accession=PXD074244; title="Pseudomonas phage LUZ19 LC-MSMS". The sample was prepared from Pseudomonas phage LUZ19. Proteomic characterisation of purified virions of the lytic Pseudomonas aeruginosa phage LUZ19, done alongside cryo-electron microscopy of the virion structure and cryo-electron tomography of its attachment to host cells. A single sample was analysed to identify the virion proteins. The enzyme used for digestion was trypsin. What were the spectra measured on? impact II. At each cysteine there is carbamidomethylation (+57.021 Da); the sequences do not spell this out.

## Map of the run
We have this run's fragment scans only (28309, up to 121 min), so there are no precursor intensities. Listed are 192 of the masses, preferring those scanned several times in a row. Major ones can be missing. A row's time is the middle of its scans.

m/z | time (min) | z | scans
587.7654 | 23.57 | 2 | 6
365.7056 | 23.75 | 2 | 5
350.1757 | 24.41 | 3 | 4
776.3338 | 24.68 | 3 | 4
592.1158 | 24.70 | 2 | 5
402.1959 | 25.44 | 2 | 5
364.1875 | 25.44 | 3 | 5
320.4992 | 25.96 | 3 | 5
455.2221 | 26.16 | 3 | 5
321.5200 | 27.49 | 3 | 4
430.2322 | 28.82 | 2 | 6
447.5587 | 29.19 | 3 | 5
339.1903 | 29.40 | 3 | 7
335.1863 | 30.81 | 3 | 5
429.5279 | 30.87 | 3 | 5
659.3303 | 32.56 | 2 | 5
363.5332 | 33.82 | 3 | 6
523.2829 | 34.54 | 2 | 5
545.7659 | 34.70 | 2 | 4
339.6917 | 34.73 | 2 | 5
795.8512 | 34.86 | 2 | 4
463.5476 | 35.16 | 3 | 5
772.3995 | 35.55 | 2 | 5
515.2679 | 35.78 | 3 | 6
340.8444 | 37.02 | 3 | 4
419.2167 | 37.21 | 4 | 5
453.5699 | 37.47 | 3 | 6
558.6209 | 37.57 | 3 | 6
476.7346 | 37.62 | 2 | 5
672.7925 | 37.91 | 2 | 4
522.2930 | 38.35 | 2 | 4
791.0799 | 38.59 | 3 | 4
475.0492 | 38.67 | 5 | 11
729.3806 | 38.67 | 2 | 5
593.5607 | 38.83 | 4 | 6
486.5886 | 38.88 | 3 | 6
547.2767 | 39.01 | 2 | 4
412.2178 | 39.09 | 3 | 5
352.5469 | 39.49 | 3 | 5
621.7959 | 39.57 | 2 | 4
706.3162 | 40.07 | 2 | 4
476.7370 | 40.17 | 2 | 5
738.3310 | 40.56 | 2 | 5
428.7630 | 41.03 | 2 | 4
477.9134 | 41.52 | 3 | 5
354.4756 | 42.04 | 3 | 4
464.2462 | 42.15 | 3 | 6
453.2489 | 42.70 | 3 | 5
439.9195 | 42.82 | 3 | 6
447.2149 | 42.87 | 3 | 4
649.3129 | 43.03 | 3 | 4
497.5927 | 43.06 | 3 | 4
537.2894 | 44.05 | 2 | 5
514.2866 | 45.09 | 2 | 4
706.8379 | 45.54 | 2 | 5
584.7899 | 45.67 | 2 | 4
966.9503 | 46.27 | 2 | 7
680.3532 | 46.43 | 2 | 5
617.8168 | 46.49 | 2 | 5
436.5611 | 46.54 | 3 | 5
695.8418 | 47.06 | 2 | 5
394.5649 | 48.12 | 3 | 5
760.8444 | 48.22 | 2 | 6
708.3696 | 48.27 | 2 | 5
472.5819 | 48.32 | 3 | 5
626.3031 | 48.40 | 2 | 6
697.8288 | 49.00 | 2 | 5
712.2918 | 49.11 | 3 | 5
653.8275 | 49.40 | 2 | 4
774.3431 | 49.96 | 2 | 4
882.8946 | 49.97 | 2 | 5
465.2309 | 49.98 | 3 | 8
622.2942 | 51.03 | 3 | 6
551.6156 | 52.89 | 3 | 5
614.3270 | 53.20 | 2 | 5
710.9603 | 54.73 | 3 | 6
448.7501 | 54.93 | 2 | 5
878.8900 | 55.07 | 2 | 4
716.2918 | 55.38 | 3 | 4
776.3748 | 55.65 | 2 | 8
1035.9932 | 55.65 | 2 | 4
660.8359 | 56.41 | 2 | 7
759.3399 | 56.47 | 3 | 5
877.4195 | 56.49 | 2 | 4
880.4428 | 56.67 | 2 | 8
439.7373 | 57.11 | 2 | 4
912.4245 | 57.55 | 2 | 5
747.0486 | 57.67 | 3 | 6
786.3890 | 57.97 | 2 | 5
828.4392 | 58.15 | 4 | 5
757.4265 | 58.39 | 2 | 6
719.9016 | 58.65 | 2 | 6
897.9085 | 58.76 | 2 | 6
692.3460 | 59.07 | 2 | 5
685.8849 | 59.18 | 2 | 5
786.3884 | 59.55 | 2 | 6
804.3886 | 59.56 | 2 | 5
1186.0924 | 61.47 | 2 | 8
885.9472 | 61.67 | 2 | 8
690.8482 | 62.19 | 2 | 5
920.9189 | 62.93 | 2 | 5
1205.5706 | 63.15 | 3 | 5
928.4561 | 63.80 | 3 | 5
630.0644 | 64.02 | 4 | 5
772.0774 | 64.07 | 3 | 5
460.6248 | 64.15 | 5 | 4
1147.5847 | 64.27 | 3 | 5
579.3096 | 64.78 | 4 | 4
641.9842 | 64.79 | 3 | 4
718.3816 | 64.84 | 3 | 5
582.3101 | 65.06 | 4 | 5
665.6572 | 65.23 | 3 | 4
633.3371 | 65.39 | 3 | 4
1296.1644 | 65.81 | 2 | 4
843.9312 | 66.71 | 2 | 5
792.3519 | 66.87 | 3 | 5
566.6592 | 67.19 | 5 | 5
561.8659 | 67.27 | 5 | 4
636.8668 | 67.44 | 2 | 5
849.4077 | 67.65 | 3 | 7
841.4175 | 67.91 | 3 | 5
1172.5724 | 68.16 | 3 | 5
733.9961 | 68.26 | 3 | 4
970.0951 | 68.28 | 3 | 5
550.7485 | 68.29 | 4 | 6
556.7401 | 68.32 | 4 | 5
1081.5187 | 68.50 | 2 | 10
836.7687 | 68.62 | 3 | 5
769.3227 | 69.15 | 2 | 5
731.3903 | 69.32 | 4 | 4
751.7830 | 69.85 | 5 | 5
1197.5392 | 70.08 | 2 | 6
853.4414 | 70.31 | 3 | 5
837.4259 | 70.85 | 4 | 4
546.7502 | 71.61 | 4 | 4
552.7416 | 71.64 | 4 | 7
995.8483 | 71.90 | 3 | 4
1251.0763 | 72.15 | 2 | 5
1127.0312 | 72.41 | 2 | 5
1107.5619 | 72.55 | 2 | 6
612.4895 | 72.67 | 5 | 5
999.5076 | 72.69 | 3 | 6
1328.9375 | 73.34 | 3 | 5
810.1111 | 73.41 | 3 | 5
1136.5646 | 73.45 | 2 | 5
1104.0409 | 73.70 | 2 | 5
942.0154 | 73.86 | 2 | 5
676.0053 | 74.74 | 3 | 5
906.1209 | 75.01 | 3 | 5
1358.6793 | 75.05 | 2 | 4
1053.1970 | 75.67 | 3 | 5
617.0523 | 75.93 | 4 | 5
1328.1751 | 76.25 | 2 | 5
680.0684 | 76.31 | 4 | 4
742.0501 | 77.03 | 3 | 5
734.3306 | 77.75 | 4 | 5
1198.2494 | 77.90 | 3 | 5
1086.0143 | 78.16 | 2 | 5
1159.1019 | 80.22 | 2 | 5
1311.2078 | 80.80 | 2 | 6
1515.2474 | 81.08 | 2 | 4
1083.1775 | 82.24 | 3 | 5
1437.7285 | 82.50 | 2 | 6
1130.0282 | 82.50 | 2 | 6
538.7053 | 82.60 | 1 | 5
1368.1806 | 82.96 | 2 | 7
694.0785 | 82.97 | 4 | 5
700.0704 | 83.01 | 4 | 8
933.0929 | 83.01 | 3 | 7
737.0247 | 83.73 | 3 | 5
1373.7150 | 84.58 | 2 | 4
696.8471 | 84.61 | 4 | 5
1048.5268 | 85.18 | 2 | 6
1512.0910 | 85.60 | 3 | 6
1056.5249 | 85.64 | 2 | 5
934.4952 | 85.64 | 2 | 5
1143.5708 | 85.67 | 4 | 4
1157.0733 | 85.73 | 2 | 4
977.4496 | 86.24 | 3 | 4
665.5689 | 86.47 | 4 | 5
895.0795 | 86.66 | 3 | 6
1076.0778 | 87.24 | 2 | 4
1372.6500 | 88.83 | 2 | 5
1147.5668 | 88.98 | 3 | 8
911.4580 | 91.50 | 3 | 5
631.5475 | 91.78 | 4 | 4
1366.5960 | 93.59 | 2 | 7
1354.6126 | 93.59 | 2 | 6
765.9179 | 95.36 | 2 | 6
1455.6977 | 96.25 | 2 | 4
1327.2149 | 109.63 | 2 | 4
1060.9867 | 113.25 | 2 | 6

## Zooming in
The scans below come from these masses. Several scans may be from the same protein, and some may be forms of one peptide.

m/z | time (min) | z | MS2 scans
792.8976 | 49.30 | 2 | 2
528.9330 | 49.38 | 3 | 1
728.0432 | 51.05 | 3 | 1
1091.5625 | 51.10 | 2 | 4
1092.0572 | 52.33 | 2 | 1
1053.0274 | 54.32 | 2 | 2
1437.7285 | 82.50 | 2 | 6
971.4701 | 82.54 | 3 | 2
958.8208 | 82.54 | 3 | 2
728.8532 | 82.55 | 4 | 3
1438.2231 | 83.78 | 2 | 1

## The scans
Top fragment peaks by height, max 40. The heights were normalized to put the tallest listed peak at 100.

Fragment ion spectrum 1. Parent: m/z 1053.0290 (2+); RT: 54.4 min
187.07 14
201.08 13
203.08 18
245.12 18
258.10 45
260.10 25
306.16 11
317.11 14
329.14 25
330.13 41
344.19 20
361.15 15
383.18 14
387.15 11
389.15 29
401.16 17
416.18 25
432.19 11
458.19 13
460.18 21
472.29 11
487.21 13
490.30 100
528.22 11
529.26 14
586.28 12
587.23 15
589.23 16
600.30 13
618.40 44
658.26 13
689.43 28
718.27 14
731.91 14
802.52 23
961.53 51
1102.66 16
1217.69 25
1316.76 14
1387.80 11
Plausible peptides:
- MAGEAEEAVDSNVLAKPFVK [99%]
Source protein: Internal virion protein (gp36, A9J7C3)
Peak identities:
y4 490.30
y5 618.40
y6 689.43
y7 802.52
y10 1102.66
y11 1217.69
y12 1316.76
y13 1387.80
b3 260.10
b4 389.15
b5 460.18
b6 589.23
b7 718.27
y4-18 472.29
a4 361.15
a5 432.19
DSN internal 317.11
AGEA internal 329.14
EAE internal 330.13
PFV internal 344.19
GEAE internal 387.15
VDSN internal 416.18

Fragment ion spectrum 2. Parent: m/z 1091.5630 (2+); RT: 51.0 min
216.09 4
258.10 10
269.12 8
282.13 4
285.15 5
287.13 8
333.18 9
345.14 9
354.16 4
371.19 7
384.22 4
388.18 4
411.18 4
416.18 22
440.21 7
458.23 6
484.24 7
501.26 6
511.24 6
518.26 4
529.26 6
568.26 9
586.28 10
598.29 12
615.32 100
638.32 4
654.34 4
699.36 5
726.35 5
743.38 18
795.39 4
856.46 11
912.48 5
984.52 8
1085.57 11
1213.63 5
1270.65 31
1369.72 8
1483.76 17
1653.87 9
Plausible peptides:
- ASQELGINVGQTQLQPGQSAR [99%]
Source protein: Internal virion protein (gp36, A9J7C3)
Peak identities:
y3 333.18
y5 518.26
y6 615.32
y7 743.38
y8 856.46
y9 984.52
y10 1085.57
y11 1213.63
y12 1270.65
y13 1369.72
y14 1483.76
y16 1653.87
b3 287.13
b4 416.18
b5 529.26
b6 586.28
b7 699.36
b9 912.48
y6-17 598.29
y7-17 726.35
b3-18 269.12
b8-18 795.39
a4 388.18
a5 501.26
GIN internal 285.15
SQE internal 345.14
QEL internal 371.19
GINV internal 384.22
SQEL internal 458.23

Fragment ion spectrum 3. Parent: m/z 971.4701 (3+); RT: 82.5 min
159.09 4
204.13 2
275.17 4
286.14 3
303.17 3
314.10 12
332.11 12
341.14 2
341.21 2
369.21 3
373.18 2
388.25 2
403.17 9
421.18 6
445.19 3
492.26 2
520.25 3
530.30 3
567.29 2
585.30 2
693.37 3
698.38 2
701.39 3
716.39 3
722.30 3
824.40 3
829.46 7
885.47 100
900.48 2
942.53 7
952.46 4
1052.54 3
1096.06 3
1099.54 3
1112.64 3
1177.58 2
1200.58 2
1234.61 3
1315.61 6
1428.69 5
Plausible peptides:
- DSEINYSGPSVGSQILDGILGAGQQIAGK + a potassium ion in place of a proton (+37.956 Da) (site open) [40%]
Source protein: Internal virion protein (gp36, A9J7C3), if the peptide is right
Peak identities:
y2 204.13
y3 275.17
y4 388.25
y7 701.39
y9 829.46
y10 942.53
y12 1112.64
y22^2 1052.54
y23^2 1096.06
y24^2 1177.58
y25^2 1234.61
b3 332.11
b4 445.19
b6 722.30
b3-18 314.10

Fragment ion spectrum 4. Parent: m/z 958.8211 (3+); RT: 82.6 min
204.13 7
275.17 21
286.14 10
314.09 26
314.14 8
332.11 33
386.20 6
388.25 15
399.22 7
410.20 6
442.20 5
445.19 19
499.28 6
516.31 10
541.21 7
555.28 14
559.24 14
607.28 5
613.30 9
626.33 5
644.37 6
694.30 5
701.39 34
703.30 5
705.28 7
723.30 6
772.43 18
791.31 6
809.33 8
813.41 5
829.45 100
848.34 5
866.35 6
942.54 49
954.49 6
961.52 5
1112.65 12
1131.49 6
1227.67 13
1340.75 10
Plausible peptides:
- DSEINYSGPSVGSQILDGILGAGQQIAGK [99%]
Source protein: Internal virion protein (gp36, A9J7C3)
Peak identities:
y3 275.17
y4 388.25
y5 516.31
y6 644.37
y7 701.39
y8 772.43
y9 829.45
y10 942.54
y12 1112.65
y13 1227.67
y14 1340.75
b3 332.11
b4 445.19
b5 559.24
b7 809.33
b8 866.35
y5-17 499.28
b3-18 314.09
b6-17 705.28
b7-18 791.31
b8-18 848.34
b11-18 1131.49
LDG internal 286.14
GQQ internal 314.14
GSQI internal 386.20
ILDG internal 399.22

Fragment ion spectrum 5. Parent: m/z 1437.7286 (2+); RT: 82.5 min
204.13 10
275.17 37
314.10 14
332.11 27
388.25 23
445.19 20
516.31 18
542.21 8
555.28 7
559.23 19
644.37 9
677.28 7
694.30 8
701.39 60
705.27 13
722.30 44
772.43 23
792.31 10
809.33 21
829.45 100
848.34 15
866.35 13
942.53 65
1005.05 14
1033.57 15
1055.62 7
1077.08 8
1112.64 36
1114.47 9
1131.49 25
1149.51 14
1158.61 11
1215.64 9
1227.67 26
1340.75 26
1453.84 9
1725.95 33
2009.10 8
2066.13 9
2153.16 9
The same neutral mass as scan 4, in a different charge state and at about the same time. Recurring here: scan 4's y6, y7, y8, y9, y10, y12, y13 and y14.
Plausible peptides:
- DSEINYSGPSVGSQILDGILGAGQQIAGK [99%]
Source protein: Internal virion protein (gp36, A9J7C3)
Peak identities:
y3 275.17
y4 388.25
y5 516.31
y6 644.37
y7 701.39
y8 772.43
y9 829.45
y10 942.53
y11 1055.62
y12 1112.64
y13 1227.67
y14 1340.75
y15 1453.84
y18 1725.95
y21 2009.10
y21^2 1005.05
y22 2066.13
y22^2 1033.57
y23 2153.16
y23^2 1077.08
y24^2 1158.61
y25^2 1215.64
b3 332.11
b4 445.19
b5 559.23
b6 722.30
b7 809.33
b8 866.35
b11 1149.51
b3-18 314.10
b5-17 542.21
b6-17 705.27
b7-17 792.31
b8-18 848.34
b11-18 1131.49
a6 694.30

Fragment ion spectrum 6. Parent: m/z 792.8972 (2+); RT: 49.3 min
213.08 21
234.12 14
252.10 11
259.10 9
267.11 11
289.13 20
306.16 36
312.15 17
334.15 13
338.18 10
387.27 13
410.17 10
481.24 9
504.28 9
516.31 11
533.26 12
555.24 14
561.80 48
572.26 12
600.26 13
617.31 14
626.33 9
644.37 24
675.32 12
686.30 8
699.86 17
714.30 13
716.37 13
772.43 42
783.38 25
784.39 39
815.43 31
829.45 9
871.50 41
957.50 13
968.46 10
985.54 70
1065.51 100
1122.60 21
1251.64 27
Plausible peptides:
- WFEHNVQQEVLR [99%]
Source protein: Internal virion protein (gp36, A9J7C3)
Peak identities:
y4 516.31
y5 644.37
y6 772.43
y7 871.50
y8 985.54
y9 1122.60
y9^2 561.80
y10 1251.64
y11^2 699.86
b2 334.15
b4 600.26
b5 714.30
a2 306.16
p-17^2 784.39

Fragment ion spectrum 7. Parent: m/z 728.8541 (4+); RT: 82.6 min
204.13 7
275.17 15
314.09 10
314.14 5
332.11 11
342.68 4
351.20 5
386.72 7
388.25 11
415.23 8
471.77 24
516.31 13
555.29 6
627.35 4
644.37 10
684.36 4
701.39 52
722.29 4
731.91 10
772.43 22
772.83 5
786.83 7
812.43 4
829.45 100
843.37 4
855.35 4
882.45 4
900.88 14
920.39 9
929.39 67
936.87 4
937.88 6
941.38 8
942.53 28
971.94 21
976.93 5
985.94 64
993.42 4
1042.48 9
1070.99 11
Plausible peptides:
- DSEINYSGPSVGSQILDGILGAGQQIAGK, carrying a potassium ion in place of a proton (+37.956 Da) at an undetermined site [40%]
Source protein: Internal virion protein (gp36, A9J7C3), if the peptide is right
Peak identities:
y2 204.13
y3 275.17
y4 388.25
y5 516.31
y6 644.37
y7 701.39
y7^2 351.20
y8 772.43
y8^2 386.72
y9 829.45
y9^2 415.23
y10 942.53
y10^2 471.77
y18^2 882.45
b3 332.11
b6 722.29
y6-17 627.35
y7-17 684.36
y7-17^2 342.68
y9-17 812.43
b3-18 314.09
GQQ internal 314.14

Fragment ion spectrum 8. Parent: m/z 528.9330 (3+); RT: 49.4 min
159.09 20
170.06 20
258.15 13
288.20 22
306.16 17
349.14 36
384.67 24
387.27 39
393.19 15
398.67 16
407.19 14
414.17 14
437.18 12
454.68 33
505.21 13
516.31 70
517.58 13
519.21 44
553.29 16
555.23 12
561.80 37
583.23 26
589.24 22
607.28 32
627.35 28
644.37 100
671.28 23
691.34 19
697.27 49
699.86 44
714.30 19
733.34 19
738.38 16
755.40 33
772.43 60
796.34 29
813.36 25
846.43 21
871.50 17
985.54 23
The same neutral mass as scan 6, at another charge and at about the same time. The peaks in common include that scan's b5, y4, y5, y6, y7, y8, y9^2 and y11^2.
Plausible peptides:
- WFEHNVQQEVLR [99%]
Source protein: Internal virion protein (gp36, A9J7C3)
Peak identities:
y2 288.20
y3 387.27
y4 516.31
y5 644.37
y6 772.43
y7 871.50
y8 985.54
y9^2 561.80
y11^2 699.86
b5 714.30
b6 813.36
b6^2 407.19
y5-17 627.35
y6-17 755.40
y9-17^2 553.29
y11-17^2 691.34
b5-17 697.27
b5-17^2 349.14
b6-17 796.34
b6-17^2 398.67
a2 306.16
FEH internal 414.17

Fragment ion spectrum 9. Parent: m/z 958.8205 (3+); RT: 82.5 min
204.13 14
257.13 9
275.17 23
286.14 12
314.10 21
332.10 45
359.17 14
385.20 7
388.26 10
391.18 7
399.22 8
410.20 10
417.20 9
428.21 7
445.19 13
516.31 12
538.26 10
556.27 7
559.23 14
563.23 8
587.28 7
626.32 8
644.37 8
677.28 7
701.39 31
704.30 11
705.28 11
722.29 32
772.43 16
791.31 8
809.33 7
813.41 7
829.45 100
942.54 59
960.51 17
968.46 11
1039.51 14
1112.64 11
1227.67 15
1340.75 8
Same precursor as scan 4 and at about the same time. Recurring here: that scan's y6, y7, y8, y9, y10, y12, y13 and y14.
Plausible peptides:
- DSEINYSGPSVGSQILDGILGAGQQIAGK [99%]
Source protein: Internal virion protein (gp36, A9J7C3)
Peak identities:
y2 204.13
y3 275.17
y4 388.26
y5 516.31
y6 644.37
y7 701.39
y8 772.43
y9 829.45
y10 942.54
y12 1112.64
y13 1227.67
y14 1340.75
b3 332.10
b4 445.19
b5 559.23
b6 722.29
b7 809.33
b3-18 314.10
b7-18 791.31
a4 417.20
QQ internal 257.13
LDG internal 286.14
ILDG internal 399.22
PSVGSQ internal 556.27

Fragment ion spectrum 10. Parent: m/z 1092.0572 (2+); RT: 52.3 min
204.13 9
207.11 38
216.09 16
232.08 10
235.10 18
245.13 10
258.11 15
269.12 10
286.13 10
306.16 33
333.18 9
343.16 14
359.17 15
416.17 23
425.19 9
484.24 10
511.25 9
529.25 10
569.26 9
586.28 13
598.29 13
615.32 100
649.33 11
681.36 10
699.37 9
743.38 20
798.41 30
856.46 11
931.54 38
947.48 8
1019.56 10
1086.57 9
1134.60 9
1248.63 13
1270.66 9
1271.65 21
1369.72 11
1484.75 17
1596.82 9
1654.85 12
Compared with scan 2, this peptide measures about 0.99 Da heavier. Shared peaks include that scan's b6, b7, y3, y6, y7, y8, y12 and y13. Moved by the same mass: that scan's y14 to 1484.75, y16 to 1654.85.
Plausible peptides:
- ASQELGIN[Deamidated]VGQTQLQPGQSAR [90%]
- ASQELGINVGQTQ[Deamidated]LQPGQSAR [5%]
Too few site-determining ions to place the modification firmly.
Source protein: Internal virion protein (gp36, A9J7C3)
Peak identities (first sequence):
y3 333.18
y6 615.32
y7 743.38
y8 856.46
y12 1270.66
y13 1369.72
y14 1484.75
y16 1654.85
b4 416.17
b5 529.25
b6 586.28
b7 699.37
y6-17 598.29
b3-18 269.12
b5-18 511.25
b6-17 569.26
b7-18 681.36
QE internal 258.11

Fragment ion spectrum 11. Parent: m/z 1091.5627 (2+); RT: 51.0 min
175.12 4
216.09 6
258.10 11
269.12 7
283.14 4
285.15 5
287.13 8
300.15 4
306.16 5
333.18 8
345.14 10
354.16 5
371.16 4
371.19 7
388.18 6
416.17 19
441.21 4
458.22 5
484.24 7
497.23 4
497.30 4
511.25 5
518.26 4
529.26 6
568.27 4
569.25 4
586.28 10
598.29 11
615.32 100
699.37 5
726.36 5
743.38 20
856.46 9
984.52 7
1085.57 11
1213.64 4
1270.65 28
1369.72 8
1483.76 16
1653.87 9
Same precursor as scan 2 and at about the same time. Recurring here: scan 2's y8, y9, y10, y11, y12, y13, y14 and y16.
Plausible peptides:
- ASQELGINVGQTQLQPGQSAR [99%]
Source protein: Internal virion protein (gp36, A9J7C3)
Peak identities:
y3 333.18
y5 518.26
y6 615.32
y7 743.38
y8 856.46
y9 984.52
y10 1085.57
y11 1213.64
y12 1270.65
y13 1369.72
y14 1483.76
y16 1653.87
b3 287.13
b4 416.17
b5 529.26
b6 586.28
b7 699.37
y6-17 598.29
y7-17 726.36
b3-18 269.12
b5-18 511.25
b6-18 568.27
b6-17 569.25
QPG internal 283.14
ELG internal 300.15
QEL internal 371.19
PGQSA internal 441.21
SQEL internal 458.22

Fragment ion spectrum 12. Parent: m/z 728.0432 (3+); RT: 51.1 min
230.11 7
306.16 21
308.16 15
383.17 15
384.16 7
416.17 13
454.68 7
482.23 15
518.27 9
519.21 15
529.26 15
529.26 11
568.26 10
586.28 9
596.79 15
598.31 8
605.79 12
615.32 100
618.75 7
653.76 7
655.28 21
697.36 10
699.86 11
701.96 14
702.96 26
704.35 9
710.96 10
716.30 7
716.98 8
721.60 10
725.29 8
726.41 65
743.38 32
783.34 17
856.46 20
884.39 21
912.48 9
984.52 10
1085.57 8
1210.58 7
The same neutral mass as scan 11, at another charge and at about the same time. Shared peaks include scan 11's b5, b6, y5, y6, y7, y8, y9 and y10.
Plausible peptides:
- ASQELGINVGQTQLQPGQSAR [99%]
Source protein: Internal virion protein (gp36, A9J7C3)
Peak identities:
y5 518.27
y6 615.32
y6^2 308.16
y7 743.38
y8 856.46
y9 984.52
y10 1085.57
b4 416.17
b5 529.26
b6 586.28
b9 912.48
y11-18^2 598.31

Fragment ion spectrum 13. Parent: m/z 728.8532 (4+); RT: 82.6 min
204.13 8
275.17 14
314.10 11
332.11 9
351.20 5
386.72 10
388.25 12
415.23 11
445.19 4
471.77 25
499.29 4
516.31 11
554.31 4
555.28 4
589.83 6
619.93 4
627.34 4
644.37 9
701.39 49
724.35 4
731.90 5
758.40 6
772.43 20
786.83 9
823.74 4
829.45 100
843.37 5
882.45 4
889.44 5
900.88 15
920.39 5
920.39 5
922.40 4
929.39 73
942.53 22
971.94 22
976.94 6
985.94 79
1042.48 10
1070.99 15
Plausible peptides:
- DSEINYSGPSVGSQILDGILGAGQQIAGK, carrying a calcium ion in place of two protons (+37.947 Da) at an undetermined site [40%]
Source protein: Internal virion protein (gp36, A9J7C3), if the peptide is right
Peak identities:
y3 275.17
y4 388.25
y5 516.31
y6 644.37
y7 701.39
y7^2 351.20
y8 772.43
y8^2 386.72
y9 829.45
y9^2 415.23
y10 942.53
y10^2 471.77
y18^2 882.45
b3 332.11
b4 445.19
y5-17 499.29
y6-17 627.34
b3-18 314.10
p-18^4 724.35

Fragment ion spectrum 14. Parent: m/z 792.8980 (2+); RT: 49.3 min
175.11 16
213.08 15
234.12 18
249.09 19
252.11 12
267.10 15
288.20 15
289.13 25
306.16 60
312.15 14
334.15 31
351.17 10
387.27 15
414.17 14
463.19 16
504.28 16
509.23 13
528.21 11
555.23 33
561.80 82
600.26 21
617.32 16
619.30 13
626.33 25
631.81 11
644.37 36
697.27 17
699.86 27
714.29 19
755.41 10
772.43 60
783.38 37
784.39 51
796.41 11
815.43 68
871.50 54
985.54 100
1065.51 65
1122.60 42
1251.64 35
The same precursor as scan 6 and at about the same time. Recurring here: scan 6's y5, y6, y7, y8, y9, y9^2, y10 and y11^2.
Plausible peptides:
- WFEHNVQQEVLR [99%]
Source protein: Internal virion protein (gp36, A9J7C3)
Peak identities:
y2 288.20
y3 387.27
y5 644.37
y6 772.43
y7 871.50
y8 985.54
y9 1122.60
y9^2 561.80
y10 1251.64
y10^2 626.33
y11^2 699.86
b2 334.15
b3 463.19
b4 600.26
b5 714.29
y6-17 755.41
y10-18^2 617.32
b5-17 697.27
a2 306.16
p-17^2 784.39

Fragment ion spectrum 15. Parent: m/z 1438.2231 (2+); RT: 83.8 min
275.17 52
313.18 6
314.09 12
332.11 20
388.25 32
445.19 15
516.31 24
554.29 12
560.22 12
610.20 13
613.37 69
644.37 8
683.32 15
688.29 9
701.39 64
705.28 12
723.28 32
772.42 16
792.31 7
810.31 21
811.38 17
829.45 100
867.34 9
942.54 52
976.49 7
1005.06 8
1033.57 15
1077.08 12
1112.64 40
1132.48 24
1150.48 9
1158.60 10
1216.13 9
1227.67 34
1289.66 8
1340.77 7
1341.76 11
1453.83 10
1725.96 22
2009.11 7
Against scan 5, this peptide measures about 0.99 Da heavier. The peaks in common include that scan's y14, y15, y18, y21, y21^2, y22^2, y23^2 and y24^2. Shifted by that mass: scan 5's b5 to 560.22, b6 to 723.28, b7 to 810.31, b8 to 867.34, b11 to 1150.48.
Plausible peptides:
- DSEIN[Deamidated]YSGPSVGSQILDGILGAGQQIAGK [99%]
Source protein: Internal virion protein (gp36, A9J7C3)
Peak identities:
y3 275.17
y4 388.25
y5 516.31
y6 644.37
y7 701.39
y8 772.42
y9 829.45
y10 942.54
y12 1112.64
y13 1227.67
y14 1340.77
y15 1453.83
y18 1725.96
y21 2009.11
y21^2 1005.06
y22^2 1033.57
y23^2 1077.08
y24^2 1158.60
y25^2 1216.13
b3 332.11
b4 445.19
b5 560.22
b6 723.28
b7 810.31
b8 867.34
b11 1150.48
b3-18 314.09
b6-18 705.28
b7-18 792.31
b11-18 1132.48

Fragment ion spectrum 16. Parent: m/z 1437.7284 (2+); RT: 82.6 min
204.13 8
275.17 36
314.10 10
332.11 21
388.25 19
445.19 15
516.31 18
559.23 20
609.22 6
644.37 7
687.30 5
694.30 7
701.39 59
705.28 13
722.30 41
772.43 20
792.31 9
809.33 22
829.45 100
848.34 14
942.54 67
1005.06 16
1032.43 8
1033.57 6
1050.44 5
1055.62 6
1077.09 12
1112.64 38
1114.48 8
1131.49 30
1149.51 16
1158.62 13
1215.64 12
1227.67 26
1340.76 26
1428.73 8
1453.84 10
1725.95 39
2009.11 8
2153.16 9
The same precursor as scan 5 and at about the same time. Recurring here: that scan's y18, y21, y21^2, y22^2, y23, y23^2, y24^2 and y25^2.
Plausible peptides:
- DSEINYSGPSVGSQILDGILGAGQQIAGK [99%]
Source protein: Internal virion protein (gp36, A9J7C3)
Peak identities:
y2 204.13
y3 275.17
y4 388.25
y5 516.31
y6 644.37
y7 701.39
y8 772.43
y9 829.45
y10 942.54
y11 1055.62
y12 1112.64
y13 1227.67
y14 1340.76
y15 1453.84
y18 1725.95
y21 2009.11
y21^2 1005.06
y22^2 1033.57
y23 2153.16
y23^2 1077.09
y24^2 1158.62
y25^2 1215.64
b3 332.11
b4 445.19
b5 559.23
b6 722.30
b7 809.33
b10 1050.44
b11 1149.51
b3-18 314.10
b6-17 705.28
b7-17 792.31
b8-18 848.34
b10-18 1032.43
b11-18 1131.49
a6 694.30
p-18^2 1428.73

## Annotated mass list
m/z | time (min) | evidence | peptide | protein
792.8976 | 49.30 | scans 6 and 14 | WFEHNVQQEVLR | gp36
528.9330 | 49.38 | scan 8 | WFEHNVQQEVLR | gp36
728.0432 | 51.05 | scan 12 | ASQELGINVGQTQLQPGQSAR | gp36
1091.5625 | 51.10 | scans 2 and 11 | ASQELGINVGQTQLQPGQSAR | gp36
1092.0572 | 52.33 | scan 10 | ASQELGIN[Deamidated]VGQTQLQPGQSAR (site uncertain) | gp36
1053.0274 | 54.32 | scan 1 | MAGEAEEAVDSNVLAKPFVK | gp36
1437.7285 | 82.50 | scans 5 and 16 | DSEINYSGPSVGSQILDGILGAGQQIAGK | gp36
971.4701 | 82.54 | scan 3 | DSEINYSGPSVGSQILDGILGAGQQIAGK + a potassium ion in place of a proton (+37.956 Da) (site open) (only a guess) | gp36, if the peptide is right
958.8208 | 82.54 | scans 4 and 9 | DSEINYSGPSVGSQILDGILGAGQQIAGK | gp36
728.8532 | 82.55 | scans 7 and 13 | DSEINYSGPSVGSQILDGILGAGQQIAGK with a potassium ion in place of a proton (+37.956 Da) (unlocalised) (only a guess) | gp36, if the peptide is right
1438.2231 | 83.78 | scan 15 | DSEIN[Deamidated]YSGPSVGSQILDGILGAGQQIAGK | gp36

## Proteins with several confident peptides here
- Scans 1, 2, 4, 5, 6, 8, 9, 10, 11, 12, 14, 15 and 16: 4 peptides of Internal virion protein (gp36, A9J7C3). These scans cover residues 7-27, 32-72 and 78-97 of its 898 residues. Scans 3, 7 and 13 may belong here too.